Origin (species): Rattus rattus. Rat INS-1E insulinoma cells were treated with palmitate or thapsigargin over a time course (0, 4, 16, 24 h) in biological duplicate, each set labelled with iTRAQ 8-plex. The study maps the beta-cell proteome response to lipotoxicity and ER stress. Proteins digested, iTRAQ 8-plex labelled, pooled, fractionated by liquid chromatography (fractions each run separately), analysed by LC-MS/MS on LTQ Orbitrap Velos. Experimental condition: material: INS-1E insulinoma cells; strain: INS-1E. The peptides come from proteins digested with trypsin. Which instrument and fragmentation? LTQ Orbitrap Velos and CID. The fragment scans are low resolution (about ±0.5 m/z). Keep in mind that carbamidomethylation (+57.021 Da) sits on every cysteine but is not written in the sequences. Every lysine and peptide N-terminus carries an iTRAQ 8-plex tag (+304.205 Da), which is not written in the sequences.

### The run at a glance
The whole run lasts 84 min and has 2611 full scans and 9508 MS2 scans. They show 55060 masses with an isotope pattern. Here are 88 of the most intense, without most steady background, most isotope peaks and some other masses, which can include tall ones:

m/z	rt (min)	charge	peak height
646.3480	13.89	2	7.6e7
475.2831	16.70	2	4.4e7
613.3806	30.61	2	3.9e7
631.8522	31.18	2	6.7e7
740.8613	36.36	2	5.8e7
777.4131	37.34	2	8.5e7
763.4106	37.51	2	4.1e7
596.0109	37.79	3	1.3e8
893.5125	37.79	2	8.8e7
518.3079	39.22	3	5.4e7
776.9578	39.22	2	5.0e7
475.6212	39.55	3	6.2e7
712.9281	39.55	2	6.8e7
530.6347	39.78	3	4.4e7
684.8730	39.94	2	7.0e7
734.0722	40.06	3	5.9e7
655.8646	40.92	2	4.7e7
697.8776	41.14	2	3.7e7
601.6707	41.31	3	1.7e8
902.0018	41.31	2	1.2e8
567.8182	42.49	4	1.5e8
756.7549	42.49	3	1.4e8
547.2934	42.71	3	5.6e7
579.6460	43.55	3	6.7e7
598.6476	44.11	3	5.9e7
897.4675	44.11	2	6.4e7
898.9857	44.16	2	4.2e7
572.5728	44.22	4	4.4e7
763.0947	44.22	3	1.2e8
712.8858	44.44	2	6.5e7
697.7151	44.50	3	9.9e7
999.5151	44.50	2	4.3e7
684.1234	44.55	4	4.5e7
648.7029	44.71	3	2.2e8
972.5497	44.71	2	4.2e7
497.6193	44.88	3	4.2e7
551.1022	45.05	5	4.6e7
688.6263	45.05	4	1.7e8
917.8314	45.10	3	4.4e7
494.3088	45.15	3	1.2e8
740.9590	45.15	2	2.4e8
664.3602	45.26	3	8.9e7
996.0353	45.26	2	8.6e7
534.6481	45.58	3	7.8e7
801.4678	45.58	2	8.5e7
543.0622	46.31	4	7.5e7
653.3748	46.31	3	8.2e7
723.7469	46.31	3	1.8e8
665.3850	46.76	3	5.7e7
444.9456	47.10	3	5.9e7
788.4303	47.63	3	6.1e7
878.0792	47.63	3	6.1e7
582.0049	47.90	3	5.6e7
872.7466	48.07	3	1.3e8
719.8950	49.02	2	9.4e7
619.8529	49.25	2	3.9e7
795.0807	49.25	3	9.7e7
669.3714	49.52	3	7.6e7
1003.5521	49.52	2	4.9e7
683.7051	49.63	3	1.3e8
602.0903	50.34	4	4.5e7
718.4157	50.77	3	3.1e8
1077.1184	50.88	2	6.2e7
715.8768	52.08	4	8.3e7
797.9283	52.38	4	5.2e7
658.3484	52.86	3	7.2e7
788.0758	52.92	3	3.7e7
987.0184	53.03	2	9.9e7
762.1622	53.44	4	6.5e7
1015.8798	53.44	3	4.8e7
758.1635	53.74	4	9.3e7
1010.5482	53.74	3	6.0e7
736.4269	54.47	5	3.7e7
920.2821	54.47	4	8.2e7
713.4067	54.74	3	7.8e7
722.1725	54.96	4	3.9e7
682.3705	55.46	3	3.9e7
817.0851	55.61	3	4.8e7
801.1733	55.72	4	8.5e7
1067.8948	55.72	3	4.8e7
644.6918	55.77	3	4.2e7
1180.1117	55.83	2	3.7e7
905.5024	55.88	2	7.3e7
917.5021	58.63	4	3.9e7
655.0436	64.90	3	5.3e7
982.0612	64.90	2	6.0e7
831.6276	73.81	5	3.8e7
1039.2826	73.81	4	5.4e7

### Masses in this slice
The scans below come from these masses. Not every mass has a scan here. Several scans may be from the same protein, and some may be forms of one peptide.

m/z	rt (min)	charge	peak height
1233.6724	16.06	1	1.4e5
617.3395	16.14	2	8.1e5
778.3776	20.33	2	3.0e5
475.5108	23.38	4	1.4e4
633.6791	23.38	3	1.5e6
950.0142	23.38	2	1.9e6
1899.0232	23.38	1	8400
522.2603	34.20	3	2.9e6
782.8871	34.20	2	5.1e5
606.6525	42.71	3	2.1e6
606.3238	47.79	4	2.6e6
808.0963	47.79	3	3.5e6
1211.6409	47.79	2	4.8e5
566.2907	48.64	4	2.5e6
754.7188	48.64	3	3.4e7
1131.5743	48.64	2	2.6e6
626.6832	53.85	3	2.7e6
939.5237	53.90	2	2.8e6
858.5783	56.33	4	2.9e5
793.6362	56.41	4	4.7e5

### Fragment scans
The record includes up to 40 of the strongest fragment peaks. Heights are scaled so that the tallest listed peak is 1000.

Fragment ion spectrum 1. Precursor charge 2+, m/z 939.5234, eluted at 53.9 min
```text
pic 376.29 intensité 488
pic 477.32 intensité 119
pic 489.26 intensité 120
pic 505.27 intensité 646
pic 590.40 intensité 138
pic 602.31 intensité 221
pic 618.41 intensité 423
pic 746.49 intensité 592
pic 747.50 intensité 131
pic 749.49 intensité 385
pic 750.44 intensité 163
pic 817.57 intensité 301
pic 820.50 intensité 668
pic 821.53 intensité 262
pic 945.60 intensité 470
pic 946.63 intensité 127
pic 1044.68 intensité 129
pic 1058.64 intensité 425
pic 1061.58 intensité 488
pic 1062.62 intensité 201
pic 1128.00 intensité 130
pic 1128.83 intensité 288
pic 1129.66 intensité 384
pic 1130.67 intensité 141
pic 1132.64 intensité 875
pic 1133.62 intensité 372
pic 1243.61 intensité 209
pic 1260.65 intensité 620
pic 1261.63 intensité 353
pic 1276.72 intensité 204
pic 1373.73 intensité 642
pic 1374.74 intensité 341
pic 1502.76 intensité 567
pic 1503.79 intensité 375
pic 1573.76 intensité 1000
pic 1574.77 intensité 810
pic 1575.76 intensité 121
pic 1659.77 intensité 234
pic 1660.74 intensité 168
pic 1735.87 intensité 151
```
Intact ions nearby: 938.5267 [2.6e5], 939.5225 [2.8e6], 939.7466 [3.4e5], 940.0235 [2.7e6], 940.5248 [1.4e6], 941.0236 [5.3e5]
Match: AELQAQIAFLQGER (confidence 0.99)
From: Striatin (Strn, P70483, Rattus norvegicus)
Annotation: y10+ = 1132.64 | y7+ = 820.50 | b2+ = 505.27 | y12+ = 1373.73 | y11+ = 1260.65 | b4+ = 746.49 | y13+ = 1502.76 | y9+ = 1061.58 | b1+ = 376.29 | b6+ = 945.60 | b7+ = 1058.64 | b3+ = 618.41 | y6+ = 749.49 | b8+ = 1129.66 | y13+ isotope = 1503.79 | y10+ isotope = 1133.62 | y11+ isotope = 1261.63 | y12+ isotope = 1374.74 | b5+ = 817.57 | y7+ isotope = 821.53 | y5+ = 602.31 | y11-NH3+ = 1243.61 | b9+ = 1276.72 | y9+ isotope = 1062.62 | y6+ isotope = 750.44 | b8+ isotope = 1130.67 | a3+ = 590.40 | b4+ isotope = 747.50 | b6+ isotope = 946.63 | y4+ = 489.26 | a2+ = 477.32

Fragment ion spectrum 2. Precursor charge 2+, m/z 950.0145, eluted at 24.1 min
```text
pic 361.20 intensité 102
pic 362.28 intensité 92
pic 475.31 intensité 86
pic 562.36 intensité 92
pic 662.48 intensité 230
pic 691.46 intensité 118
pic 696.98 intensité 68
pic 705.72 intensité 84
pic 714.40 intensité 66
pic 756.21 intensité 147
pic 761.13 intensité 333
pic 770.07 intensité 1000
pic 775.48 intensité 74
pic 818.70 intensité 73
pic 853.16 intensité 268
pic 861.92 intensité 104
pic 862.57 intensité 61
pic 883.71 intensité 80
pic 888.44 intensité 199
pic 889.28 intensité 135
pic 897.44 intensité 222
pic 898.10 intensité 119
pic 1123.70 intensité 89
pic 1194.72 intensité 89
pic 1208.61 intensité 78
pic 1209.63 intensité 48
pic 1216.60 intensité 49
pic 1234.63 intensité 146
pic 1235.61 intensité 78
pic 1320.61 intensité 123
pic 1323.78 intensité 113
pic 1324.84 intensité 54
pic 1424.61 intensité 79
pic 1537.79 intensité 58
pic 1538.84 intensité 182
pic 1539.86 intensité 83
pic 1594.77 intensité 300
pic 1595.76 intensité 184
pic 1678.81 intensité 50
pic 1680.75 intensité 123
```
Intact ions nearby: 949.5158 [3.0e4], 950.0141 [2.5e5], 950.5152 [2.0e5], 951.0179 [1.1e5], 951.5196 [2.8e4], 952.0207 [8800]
Match: GLSEKAESQPSAS (confidence 0.99)
From: OCIA domain-containing protein 1 (Ociad2, A0ABK0L9E1, Rattus norvegicus)
Annotation: b9-H2O++ = 761.13 | b11-H2O++ = 853.16 | b7++ = 662.48 | b12++ = 897.44 | b9+ = 1538.84 | y10-NH3+ = 1320.61 | b4+ = 691.46 | b7+ = 1323.78 | b11++ = 861.92 | y4+ = 361.20 | b3+ = 562.36 | b1+ = 362.28 | b5+ = 1123.70 | b6+ = 1194.72 | b2+ = 475.31 | b9+ isotope = 1539.86 | y11+ = 1424.61 | y9+ = 1208.61 | b10++ = 818.70 | b8-H2O++ = 696.98 | y12+ = 1537.79 | b7+ isotope = 1324.84 | y9+ isotope = 1209.63

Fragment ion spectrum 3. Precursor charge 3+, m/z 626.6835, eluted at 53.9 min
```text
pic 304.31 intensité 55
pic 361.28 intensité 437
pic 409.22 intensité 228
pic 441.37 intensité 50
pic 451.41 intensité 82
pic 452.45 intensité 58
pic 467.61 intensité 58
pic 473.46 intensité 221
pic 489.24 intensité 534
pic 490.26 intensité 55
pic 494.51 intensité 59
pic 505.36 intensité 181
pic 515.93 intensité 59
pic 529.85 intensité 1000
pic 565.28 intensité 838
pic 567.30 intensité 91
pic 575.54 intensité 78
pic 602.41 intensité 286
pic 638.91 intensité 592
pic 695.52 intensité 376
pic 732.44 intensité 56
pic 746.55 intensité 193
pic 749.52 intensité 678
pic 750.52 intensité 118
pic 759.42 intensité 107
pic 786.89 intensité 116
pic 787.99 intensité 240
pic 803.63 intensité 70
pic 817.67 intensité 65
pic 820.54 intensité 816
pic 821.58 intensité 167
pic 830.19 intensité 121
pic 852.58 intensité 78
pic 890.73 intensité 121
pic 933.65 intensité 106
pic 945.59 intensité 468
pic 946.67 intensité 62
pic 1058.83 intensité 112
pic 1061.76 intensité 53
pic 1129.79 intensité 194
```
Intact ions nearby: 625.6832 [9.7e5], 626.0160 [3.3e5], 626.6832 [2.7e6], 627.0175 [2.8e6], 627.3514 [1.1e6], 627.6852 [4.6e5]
The same neutral mass as scan 1, at another charge and at about the same time. Shared peaks include that scan's b6+, b7+, b8+, y4+, y5+, y6+, y7+ and y9+.
Match: AELQAQIAFLQGER (confidence 0.99)
From: Striatin (Strn, P70483, Rattus norvegicus)
Annotation: b7++ = 529.85 | b8++ = 565.28 | y7+ = 820.54 | y6+ = 749.52 | b9++ = 638.91 | y4+ = 489.24 | b6+ = 945.59 | y3+ = 361.28 | b10++ = 695.52 | y5+ = 602.41 | b12++ = 787.99 | b6++ = 473.46 | b8+ = 1129.79 | b4+ = 746.55 | b2+ = 505.36 | y7+ isotope = 821.58 | y6+ isotope = 750.52 | b7+ = 1058.83 | b11++ = 759.42 | y8+ = 933.65 | y10++ = 567.30 | b13++ = 852.58 | b5+ = 817.67 | b6+ isotope = 946.67 | y8++ = 467.61 | y6-NH3+ = 732.44 | y4+ isotope = 490.26 | y2+ = 304.31 | y9+ = 1061.76

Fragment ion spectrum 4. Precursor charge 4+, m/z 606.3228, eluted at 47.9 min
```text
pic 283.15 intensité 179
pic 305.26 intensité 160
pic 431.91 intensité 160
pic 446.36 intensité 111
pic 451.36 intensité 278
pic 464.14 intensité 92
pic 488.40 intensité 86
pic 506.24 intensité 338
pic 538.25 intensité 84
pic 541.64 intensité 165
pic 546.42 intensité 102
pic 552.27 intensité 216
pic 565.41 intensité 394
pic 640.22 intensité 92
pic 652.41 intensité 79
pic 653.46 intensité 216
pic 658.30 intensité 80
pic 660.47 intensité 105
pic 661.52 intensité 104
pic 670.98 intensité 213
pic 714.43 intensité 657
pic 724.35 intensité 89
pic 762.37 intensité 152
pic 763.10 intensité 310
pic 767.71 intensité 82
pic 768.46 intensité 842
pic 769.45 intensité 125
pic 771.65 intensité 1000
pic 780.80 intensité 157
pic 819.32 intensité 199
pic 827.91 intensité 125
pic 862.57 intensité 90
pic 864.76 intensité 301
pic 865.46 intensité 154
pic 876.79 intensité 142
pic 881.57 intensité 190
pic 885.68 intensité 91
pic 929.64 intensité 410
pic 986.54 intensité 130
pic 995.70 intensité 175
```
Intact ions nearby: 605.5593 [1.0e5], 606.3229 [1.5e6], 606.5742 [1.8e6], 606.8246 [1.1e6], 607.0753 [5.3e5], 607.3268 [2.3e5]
Match: SNFDLNSDLHLPAENK (confidence 0.99)
From: Nardilysin (Nrdc, P47245, Rattus norvegicus)
Annotation: y11++ = 771.65 | b4+ = 768.46 | y10++ = 714.43 | b14++ = 929.64 | y2+ = 565.41 | b2+ = 506.24 | b13++ = 864.76 | y1+ = 451.36 | b3+ = 653.46 | y9++ = 670.98 | b5+ = 881.57 | b6+ = 995.70 | y5++ = 431.91 | b15++ = 986.54 | b4+ isotope = 769.45 | y12++ = 827.91 | y13++ = 885.68 | y5+ = 862.57 | b10++ = 724.35 | b2-H2O+ or y6++ = 488.40

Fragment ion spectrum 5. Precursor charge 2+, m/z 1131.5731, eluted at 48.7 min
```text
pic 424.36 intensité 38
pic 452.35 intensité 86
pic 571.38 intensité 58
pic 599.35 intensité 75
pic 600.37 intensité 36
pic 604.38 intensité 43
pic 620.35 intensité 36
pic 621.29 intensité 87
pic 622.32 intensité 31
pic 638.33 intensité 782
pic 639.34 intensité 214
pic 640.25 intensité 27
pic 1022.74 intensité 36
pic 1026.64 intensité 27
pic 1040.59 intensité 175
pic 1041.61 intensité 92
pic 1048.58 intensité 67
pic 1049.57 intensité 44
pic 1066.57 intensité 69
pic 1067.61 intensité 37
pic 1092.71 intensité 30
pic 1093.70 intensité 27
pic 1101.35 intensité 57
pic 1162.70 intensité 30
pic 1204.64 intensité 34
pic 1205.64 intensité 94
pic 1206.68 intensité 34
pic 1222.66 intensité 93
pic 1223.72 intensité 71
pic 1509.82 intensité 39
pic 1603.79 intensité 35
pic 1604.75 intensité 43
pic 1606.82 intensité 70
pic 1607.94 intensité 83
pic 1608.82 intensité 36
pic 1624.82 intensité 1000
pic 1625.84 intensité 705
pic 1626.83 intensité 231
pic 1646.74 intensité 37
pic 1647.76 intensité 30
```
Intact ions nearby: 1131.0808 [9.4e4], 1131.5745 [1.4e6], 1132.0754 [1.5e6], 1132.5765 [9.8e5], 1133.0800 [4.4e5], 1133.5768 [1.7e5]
Match: FFPASADRTVIDYNGER (confidence 0.90)
From: Protein disulfide-isomerase (P4hb, P04785, Rattus norvegicus)
Annotation: b12+ = 1624.82 | y5+ = 638.33 | b12+ isotope = 1625.84 | y5+ isotope = 639.34 | b7+ = 1040.59 | y10-NH3+ = 1205.64 | y10+ = 1222.66 | b7+ isotope = 1041.61 | y5-NH3+ = 621.29 | b1+ = 452.35 | b12-NH3+ = 1607.94 | b2+ = 599.35 | y10+ isotope = 1223.72 | b12-H2O+ = 1606.82 | y9+ = 1066.57 | y9-H2O+ = 1048.58 | a2+ = 571.38 | b11+ = 1509.82 | a1+ = 424.36 | y9+ isotope = 1067.61 | y15-NH3+ = 1646.74 | b12-NH3+ isotope = 1608.82 | b2+ isotope = 600.37 | y5-H2O+ = 620.35 | y10-NH3+ isotope = 1206.68 | y10-H2O+ = 1204.64 | y5-NH3+ isotope = 622.32 | y15-NH3+ isotope = 1647.76

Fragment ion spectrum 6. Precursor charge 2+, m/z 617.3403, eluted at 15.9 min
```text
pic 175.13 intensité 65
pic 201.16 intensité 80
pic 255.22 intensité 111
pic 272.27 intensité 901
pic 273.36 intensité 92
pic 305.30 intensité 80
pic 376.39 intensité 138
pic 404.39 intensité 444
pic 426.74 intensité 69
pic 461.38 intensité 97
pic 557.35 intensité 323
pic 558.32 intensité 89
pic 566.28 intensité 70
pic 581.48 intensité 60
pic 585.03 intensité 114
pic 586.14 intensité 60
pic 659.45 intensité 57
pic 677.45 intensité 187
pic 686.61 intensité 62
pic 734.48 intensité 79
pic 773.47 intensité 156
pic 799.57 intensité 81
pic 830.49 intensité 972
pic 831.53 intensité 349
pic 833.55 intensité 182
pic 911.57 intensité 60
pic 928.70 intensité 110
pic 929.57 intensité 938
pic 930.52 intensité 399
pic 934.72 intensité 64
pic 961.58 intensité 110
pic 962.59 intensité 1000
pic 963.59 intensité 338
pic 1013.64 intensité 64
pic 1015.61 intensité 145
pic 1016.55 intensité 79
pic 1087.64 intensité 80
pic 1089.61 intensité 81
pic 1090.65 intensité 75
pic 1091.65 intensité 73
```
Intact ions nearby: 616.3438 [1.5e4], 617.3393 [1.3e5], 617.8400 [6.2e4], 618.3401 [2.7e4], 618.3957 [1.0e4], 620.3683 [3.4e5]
Match: VGSEGVEPR (confidence 0.99)
From: URB2 ribosome biogenesis homolog (Urb2, D4AAN0, Rattus norvegicus)
Annotation: b7+ = 962.59 | y8+ = 830.49 | y2+ = 272.27 | b1+ = 404.39 | y8+ isotope = 831.53 | b7+ isotope = 963.59 | y5+ = 557.35 | b4+ = 677.45 | b6+ = 833.55 | y7+ = 773.47 | a1+ = 376.39 | y2-NH3+ = 255.22 | b2+ = 461.38 | y5+ isotope = 558.32 | b5+ = 734.48 | y1+ = 175.13 | a7+ = 934.72 | y6+ = 686.61 | b4-H2O+ = 659.45

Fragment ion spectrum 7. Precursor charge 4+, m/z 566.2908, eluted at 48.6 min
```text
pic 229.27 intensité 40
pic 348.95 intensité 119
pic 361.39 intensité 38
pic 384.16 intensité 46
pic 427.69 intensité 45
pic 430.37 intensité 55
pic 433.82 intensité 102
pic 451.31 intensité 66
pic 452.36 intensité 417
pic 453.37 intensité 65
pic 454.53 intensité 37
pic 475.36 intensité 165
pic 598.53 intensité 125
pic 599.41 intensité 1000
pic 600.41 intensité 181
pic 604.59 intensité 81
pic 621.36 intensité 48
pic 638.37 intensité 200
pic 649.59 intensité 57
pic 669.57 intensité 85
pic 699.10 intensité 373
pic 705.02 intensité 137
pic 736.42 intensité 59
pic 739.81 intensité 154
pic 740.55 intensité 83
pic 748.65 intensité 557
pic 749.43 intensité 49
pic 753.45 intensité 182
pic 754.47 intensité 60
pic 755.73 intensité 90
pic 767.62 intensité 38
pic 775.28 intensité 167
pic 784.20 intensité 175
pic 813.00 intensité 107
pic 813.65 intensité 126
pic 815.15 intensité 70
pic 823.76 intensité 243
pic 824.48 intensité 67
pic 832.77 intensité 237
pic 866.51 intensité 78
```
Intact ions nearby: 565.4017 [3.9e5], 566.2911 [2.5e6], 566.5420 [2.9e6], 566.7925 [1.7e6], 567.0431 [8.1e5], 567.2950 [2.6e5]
The same neutral mass as scan 5, in a different charge state and at about the same time. Shared peaks include that scan's b1+, b2+ and y5+.
Match: FFPASADRTVIDYNGER (confidence 0.99)
From: Protein disulfide-isomerase (P4hb, P04785, Rattus norvegicus)
Annotation: b2+ = 599.41 | y13++ = 748.65 | b1+ = 452.36 | b10++ = 699.10 | y15++ = 832.77 | y5+ = 638.37 | y6+ = 753.45 | b2+ isotope = 600.41 | y14++ = 784.20 | y4+ = 475.36 | y12++ = 705.02 | b3++ = 348.95 | b12++ = 813.00 | y7++ = 433.82 | b11++ = 755.73 | y11++ = 669.57 | y16+++ = 604.59 | y7+ = 866.51 | b1+ isotope = 453.37 | y6+ isotope = 754.47 | y6-NH3+ = 736.42 | b9++ = 649.59 | y5-NH3+ = 621.36 | y3+ = 361.39 | b4+ = 767.62

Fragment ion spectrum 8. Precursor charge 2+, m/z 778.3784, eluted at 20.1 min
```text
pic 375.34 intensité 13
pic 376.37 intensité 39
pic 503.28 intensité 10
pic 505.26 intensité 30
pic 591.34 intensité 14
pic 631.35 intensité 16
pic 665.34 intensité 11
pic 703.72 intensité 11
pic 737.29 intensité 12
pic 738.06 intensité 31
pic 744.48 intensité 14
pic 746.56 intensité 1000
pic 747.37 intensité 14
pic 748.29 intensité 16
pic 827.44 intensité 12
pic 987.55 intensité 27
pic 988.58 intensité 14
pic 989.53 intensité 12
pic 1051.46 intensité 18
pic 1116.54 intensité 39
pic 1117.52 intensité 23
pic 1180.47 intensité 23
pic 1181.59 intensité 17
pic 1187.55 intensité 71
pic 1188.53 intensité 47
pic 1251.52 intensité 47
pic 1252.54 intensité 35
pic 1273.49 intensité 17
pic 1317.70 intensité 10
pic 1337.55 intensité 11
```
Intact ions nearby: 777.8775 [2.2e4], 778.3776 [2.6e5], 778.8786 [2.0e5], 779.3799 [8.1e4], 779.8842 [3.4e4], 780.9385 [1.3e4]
Match: AECM[Oxidation]LQQAER (confidence 0.90)
From: Lymphocyte cytosolic protein 1 (Lcp1, A0A8I6G984, Rattus norvegicus)
Annotation: b1+ = 376.37 | b2+ = 505.26 | y9+ = 1180.47 | y4+ = 503.28

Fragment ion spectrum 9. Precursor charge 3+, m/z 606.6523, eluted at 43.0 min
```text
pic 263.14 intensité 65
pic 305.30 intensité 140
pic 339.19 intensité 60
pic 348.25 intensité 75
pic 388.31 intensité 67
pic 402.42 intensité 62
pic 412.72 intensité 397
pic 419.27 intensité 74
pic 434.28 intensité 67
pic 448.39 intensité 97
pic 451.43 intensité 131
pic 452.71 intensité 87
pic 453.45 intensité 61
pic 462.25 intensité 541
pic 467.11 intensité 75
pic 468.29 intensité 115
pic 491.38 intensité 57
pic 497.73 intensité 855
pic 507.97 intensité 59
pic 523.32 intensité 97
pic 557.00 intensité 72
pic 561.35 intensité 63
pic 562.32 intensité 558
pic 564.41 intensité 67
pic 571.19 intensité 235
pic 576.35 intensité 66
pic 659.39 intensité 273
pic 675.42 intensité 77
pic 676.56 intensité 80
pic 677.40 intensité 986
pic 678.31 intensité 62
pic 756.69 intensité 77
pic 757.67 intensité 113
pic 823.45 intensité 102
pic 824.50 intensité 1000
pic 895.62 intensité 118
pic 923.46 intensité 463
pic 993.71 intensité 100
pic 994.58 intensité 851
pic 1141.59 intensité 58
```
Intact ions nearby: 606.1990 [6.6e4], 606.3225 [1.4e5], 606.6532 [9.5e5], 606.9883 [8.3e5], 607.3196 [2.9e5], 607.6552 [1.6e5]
Match: NFEEVAFDE[Dehydrated]K (confidence 0.85) / something else (confidence 0.15)
From: Protein disulfide-isomerase (P4hb, P04785, Rattus norvegicus)
Annotation: y4+ or b4+ = 824.50 | y3+ = 677.40 | y6++ or b6++ = 497.73 | y6+ or b6+ = 994.58 | y2+ or y7++ = 562.32 | b5++ = 462.25 | b5+ = 923.46 | y4++ or b4++ = 412.72 | y3-H2O+ = 659.39 | b7++ = 571.19 | y1+ = 451.43 | y5+ = 895.62 | y5++ = 448.39 | b9-H2O++ = 675.42 | b3++ = 348.25 | b1+ = 419.27 | y1-NH3+ = 434.28 | b5-H2O++ = 453.45 | b7+ = 1141.59

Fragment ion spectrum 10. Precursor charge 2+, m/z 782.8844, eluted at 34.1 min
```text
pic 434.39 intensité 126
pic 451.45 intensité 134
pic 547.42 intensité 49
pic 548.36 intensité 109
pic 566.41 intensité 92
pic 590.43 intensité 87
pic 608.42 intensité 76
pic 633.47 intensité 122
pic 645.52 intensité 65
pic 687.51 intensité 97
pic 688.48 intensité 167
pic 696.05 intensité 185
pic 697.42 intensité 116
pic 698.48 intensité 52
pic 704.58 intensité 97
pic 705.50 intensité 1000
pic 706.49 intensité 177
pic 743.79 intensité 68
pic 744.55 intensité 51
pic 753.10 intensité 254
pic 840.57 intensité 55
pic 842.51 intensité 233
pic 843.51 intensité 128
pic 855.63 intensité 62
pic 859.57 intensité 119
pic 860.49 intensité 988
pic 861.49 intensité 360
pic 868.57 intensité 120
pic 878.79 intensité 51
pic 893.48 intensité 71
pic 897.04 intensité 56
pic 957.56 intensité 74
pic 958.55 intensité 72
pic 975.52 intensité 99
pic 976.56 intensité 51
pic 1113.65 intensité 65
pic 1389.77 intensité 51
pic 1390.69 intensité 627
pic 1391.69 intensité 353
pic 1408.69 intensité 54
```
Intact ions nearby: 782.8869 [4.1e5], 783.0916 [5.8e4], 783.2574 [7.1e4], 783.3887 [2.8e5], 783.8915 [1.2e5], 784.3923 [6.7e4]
Match: ERDYPFYDR (confidence 0.98)
From: RNA-binding protein 15 (Rbm15, M0R3Z8, Rattus norvegicus)
Annotation: b3+ = 705.50 | y6+ = 860.49 | b8+ = 1390.69 | y6+ isotope = 861.49 | b8+ isotope = 1391.69 | y6-H2O+ = 842.51 | b8++ = 696.05 | b3+ isotope = 706.49 | b3-NH3+ = 688.48 | b1+ = 434.39 | b4+ = 868.57 | y5+ = 697.42 | y7+ = 975.52 | b3-H2O+ = 687.51 | y8++ = 566.41 | b2+ = 590.43 | y7-H2O+ = 957.56 | y8-H2O+ = 1113.65 | a4+ = 840.57 | y5+ isotope = 698.48 | y7+ isotope = 976.56

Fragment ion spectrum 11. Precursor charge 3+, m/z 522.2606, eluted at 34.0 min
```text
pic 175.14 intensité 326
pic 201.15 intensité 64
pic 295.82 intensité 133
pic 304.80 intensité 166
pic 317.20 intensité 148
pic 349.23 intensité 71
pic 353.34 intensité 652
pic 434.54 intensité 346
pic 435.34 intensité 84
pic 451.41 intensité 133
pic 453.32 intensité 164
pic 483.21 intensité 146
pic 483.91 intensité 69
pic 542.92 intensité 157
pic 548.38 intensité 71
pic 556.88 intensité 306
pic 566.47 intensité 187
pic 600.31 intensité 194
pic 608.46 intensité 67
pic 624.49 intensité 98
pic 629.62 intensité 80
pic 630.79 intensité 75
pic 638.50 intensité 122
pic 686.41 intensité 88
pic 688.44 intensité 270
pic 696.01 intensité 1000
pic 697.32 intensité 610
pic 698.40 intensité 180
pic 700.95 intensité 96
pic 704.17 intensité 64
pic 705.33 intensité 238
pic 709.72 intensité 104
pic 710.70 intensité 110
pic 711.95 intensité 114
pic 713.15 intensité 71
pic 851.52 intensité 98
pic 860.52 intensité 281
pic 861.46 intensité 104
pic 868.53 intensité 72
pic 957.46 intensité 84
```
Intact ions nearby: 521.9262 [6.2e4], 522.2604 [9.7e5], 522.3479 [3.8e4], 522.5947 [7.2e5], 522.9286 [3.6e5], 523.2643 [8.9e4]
The same neutral mass as scan 10, in a different charge state and at about the same time. Shared peaks include that scan's b3+, b4+, b8++, y5+, y6+ and y8++.
Match: ERDYPFYDR (confidence 0.99)
From: RNA-binding protein 15 (Rbm15, M0R3Z8, Rattus norvegicus)
Annotation: b8++ = 696.01 | b3++ = 353.34 | y5+ = 697.32 | b4++ or b1+ = 434.54 | y1+ = 175.14 | b6++ = 556.88 | y6+ = 860.52 | b3-NH3+ = 688.44 | b3+ = 705.33 | y4+ = 600.31 | y8++ = 566.47 | y5+ isotope = 698.40 | y3+ = 453.32 | b5++ = 483.21 | b2++ = 295.82 | b7++ = 638.50 | y6+ isotope = 861.46 | y7-H2O+ = 957.46 | b7-H2O++ = 629.62 | b4+ = 868.53 | y5++ = 349.23

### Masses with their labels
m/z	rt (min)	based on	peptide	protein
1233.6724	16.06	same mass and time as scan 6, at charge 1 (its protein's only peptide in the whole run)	VGSEGVEPR	Urb2 (rests on one peptide)
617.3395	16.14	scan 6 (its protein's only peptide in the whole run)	VGSEGVEPR	Urb2 (rests on one peptide)
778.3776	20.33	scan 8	AECM[Oxidation]LQQAER	Lcp1
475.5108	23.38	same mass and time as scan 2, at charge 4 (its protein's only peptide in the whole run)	GLSEKAESQPSAS	Ociad2 (rests on one peptide)
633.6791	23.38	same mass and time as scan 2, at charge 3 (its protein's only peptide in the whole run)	GLSEKAESQPSAS	Ociad2 (rests on one peptide)
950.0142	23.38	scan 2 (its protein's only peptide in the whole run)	GLSEKAESQPSAS	Ociad2 (rests on one peptide)
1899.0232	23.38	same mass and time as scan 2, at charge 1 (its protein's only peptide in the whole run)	GLSEKAESQPSAS	Ociad2 (rests on one peptide)
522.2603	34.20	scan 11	ERDYPFYDR	Rbm15
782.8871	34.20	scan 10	ERDYPFYDR	Rbm15
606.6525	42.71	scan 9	NFEEVAFDE[Dehydrated]K	P4hb
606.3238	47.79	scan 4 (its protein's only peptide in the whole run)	SNFDLNSDLHLPAENK	Nrdc (rests on one peptide)
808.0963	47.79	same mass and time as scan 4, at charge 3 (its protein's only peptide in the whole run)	SNFDLNSDLHLPAENK	Nrdc (rests on one peptide)
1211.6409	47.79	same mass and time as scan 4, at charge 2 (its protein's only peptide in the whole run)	SNFDLNSDLHLPAENK	Nrdc (rests on one peptide)
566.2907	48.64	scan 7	FFPASADRTVIDYNGER	P4hb
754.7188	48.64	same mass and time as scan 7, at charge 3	FFPASADRTVIDYNGER	P4hb
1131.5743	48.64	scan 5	FFPASADRTVIDYNGER	P4hb
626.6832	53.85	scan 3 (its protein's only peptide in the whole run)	AELQAQIAFLQGER	Strn (rests on one peptide)
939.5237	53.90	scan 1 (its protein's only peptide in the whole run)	AELQAQIAFLQGER	Strn (rests on one peptide)
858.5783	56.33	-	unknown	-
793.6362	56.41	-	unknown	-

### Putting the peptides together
- Scans 5, 7 and 9: 2 peptides of Protein disulfide-isomerase (P4hb, P04785, Rattus norvegicus). These scans cover residues 378-387 and 447-463 of its 509 residues.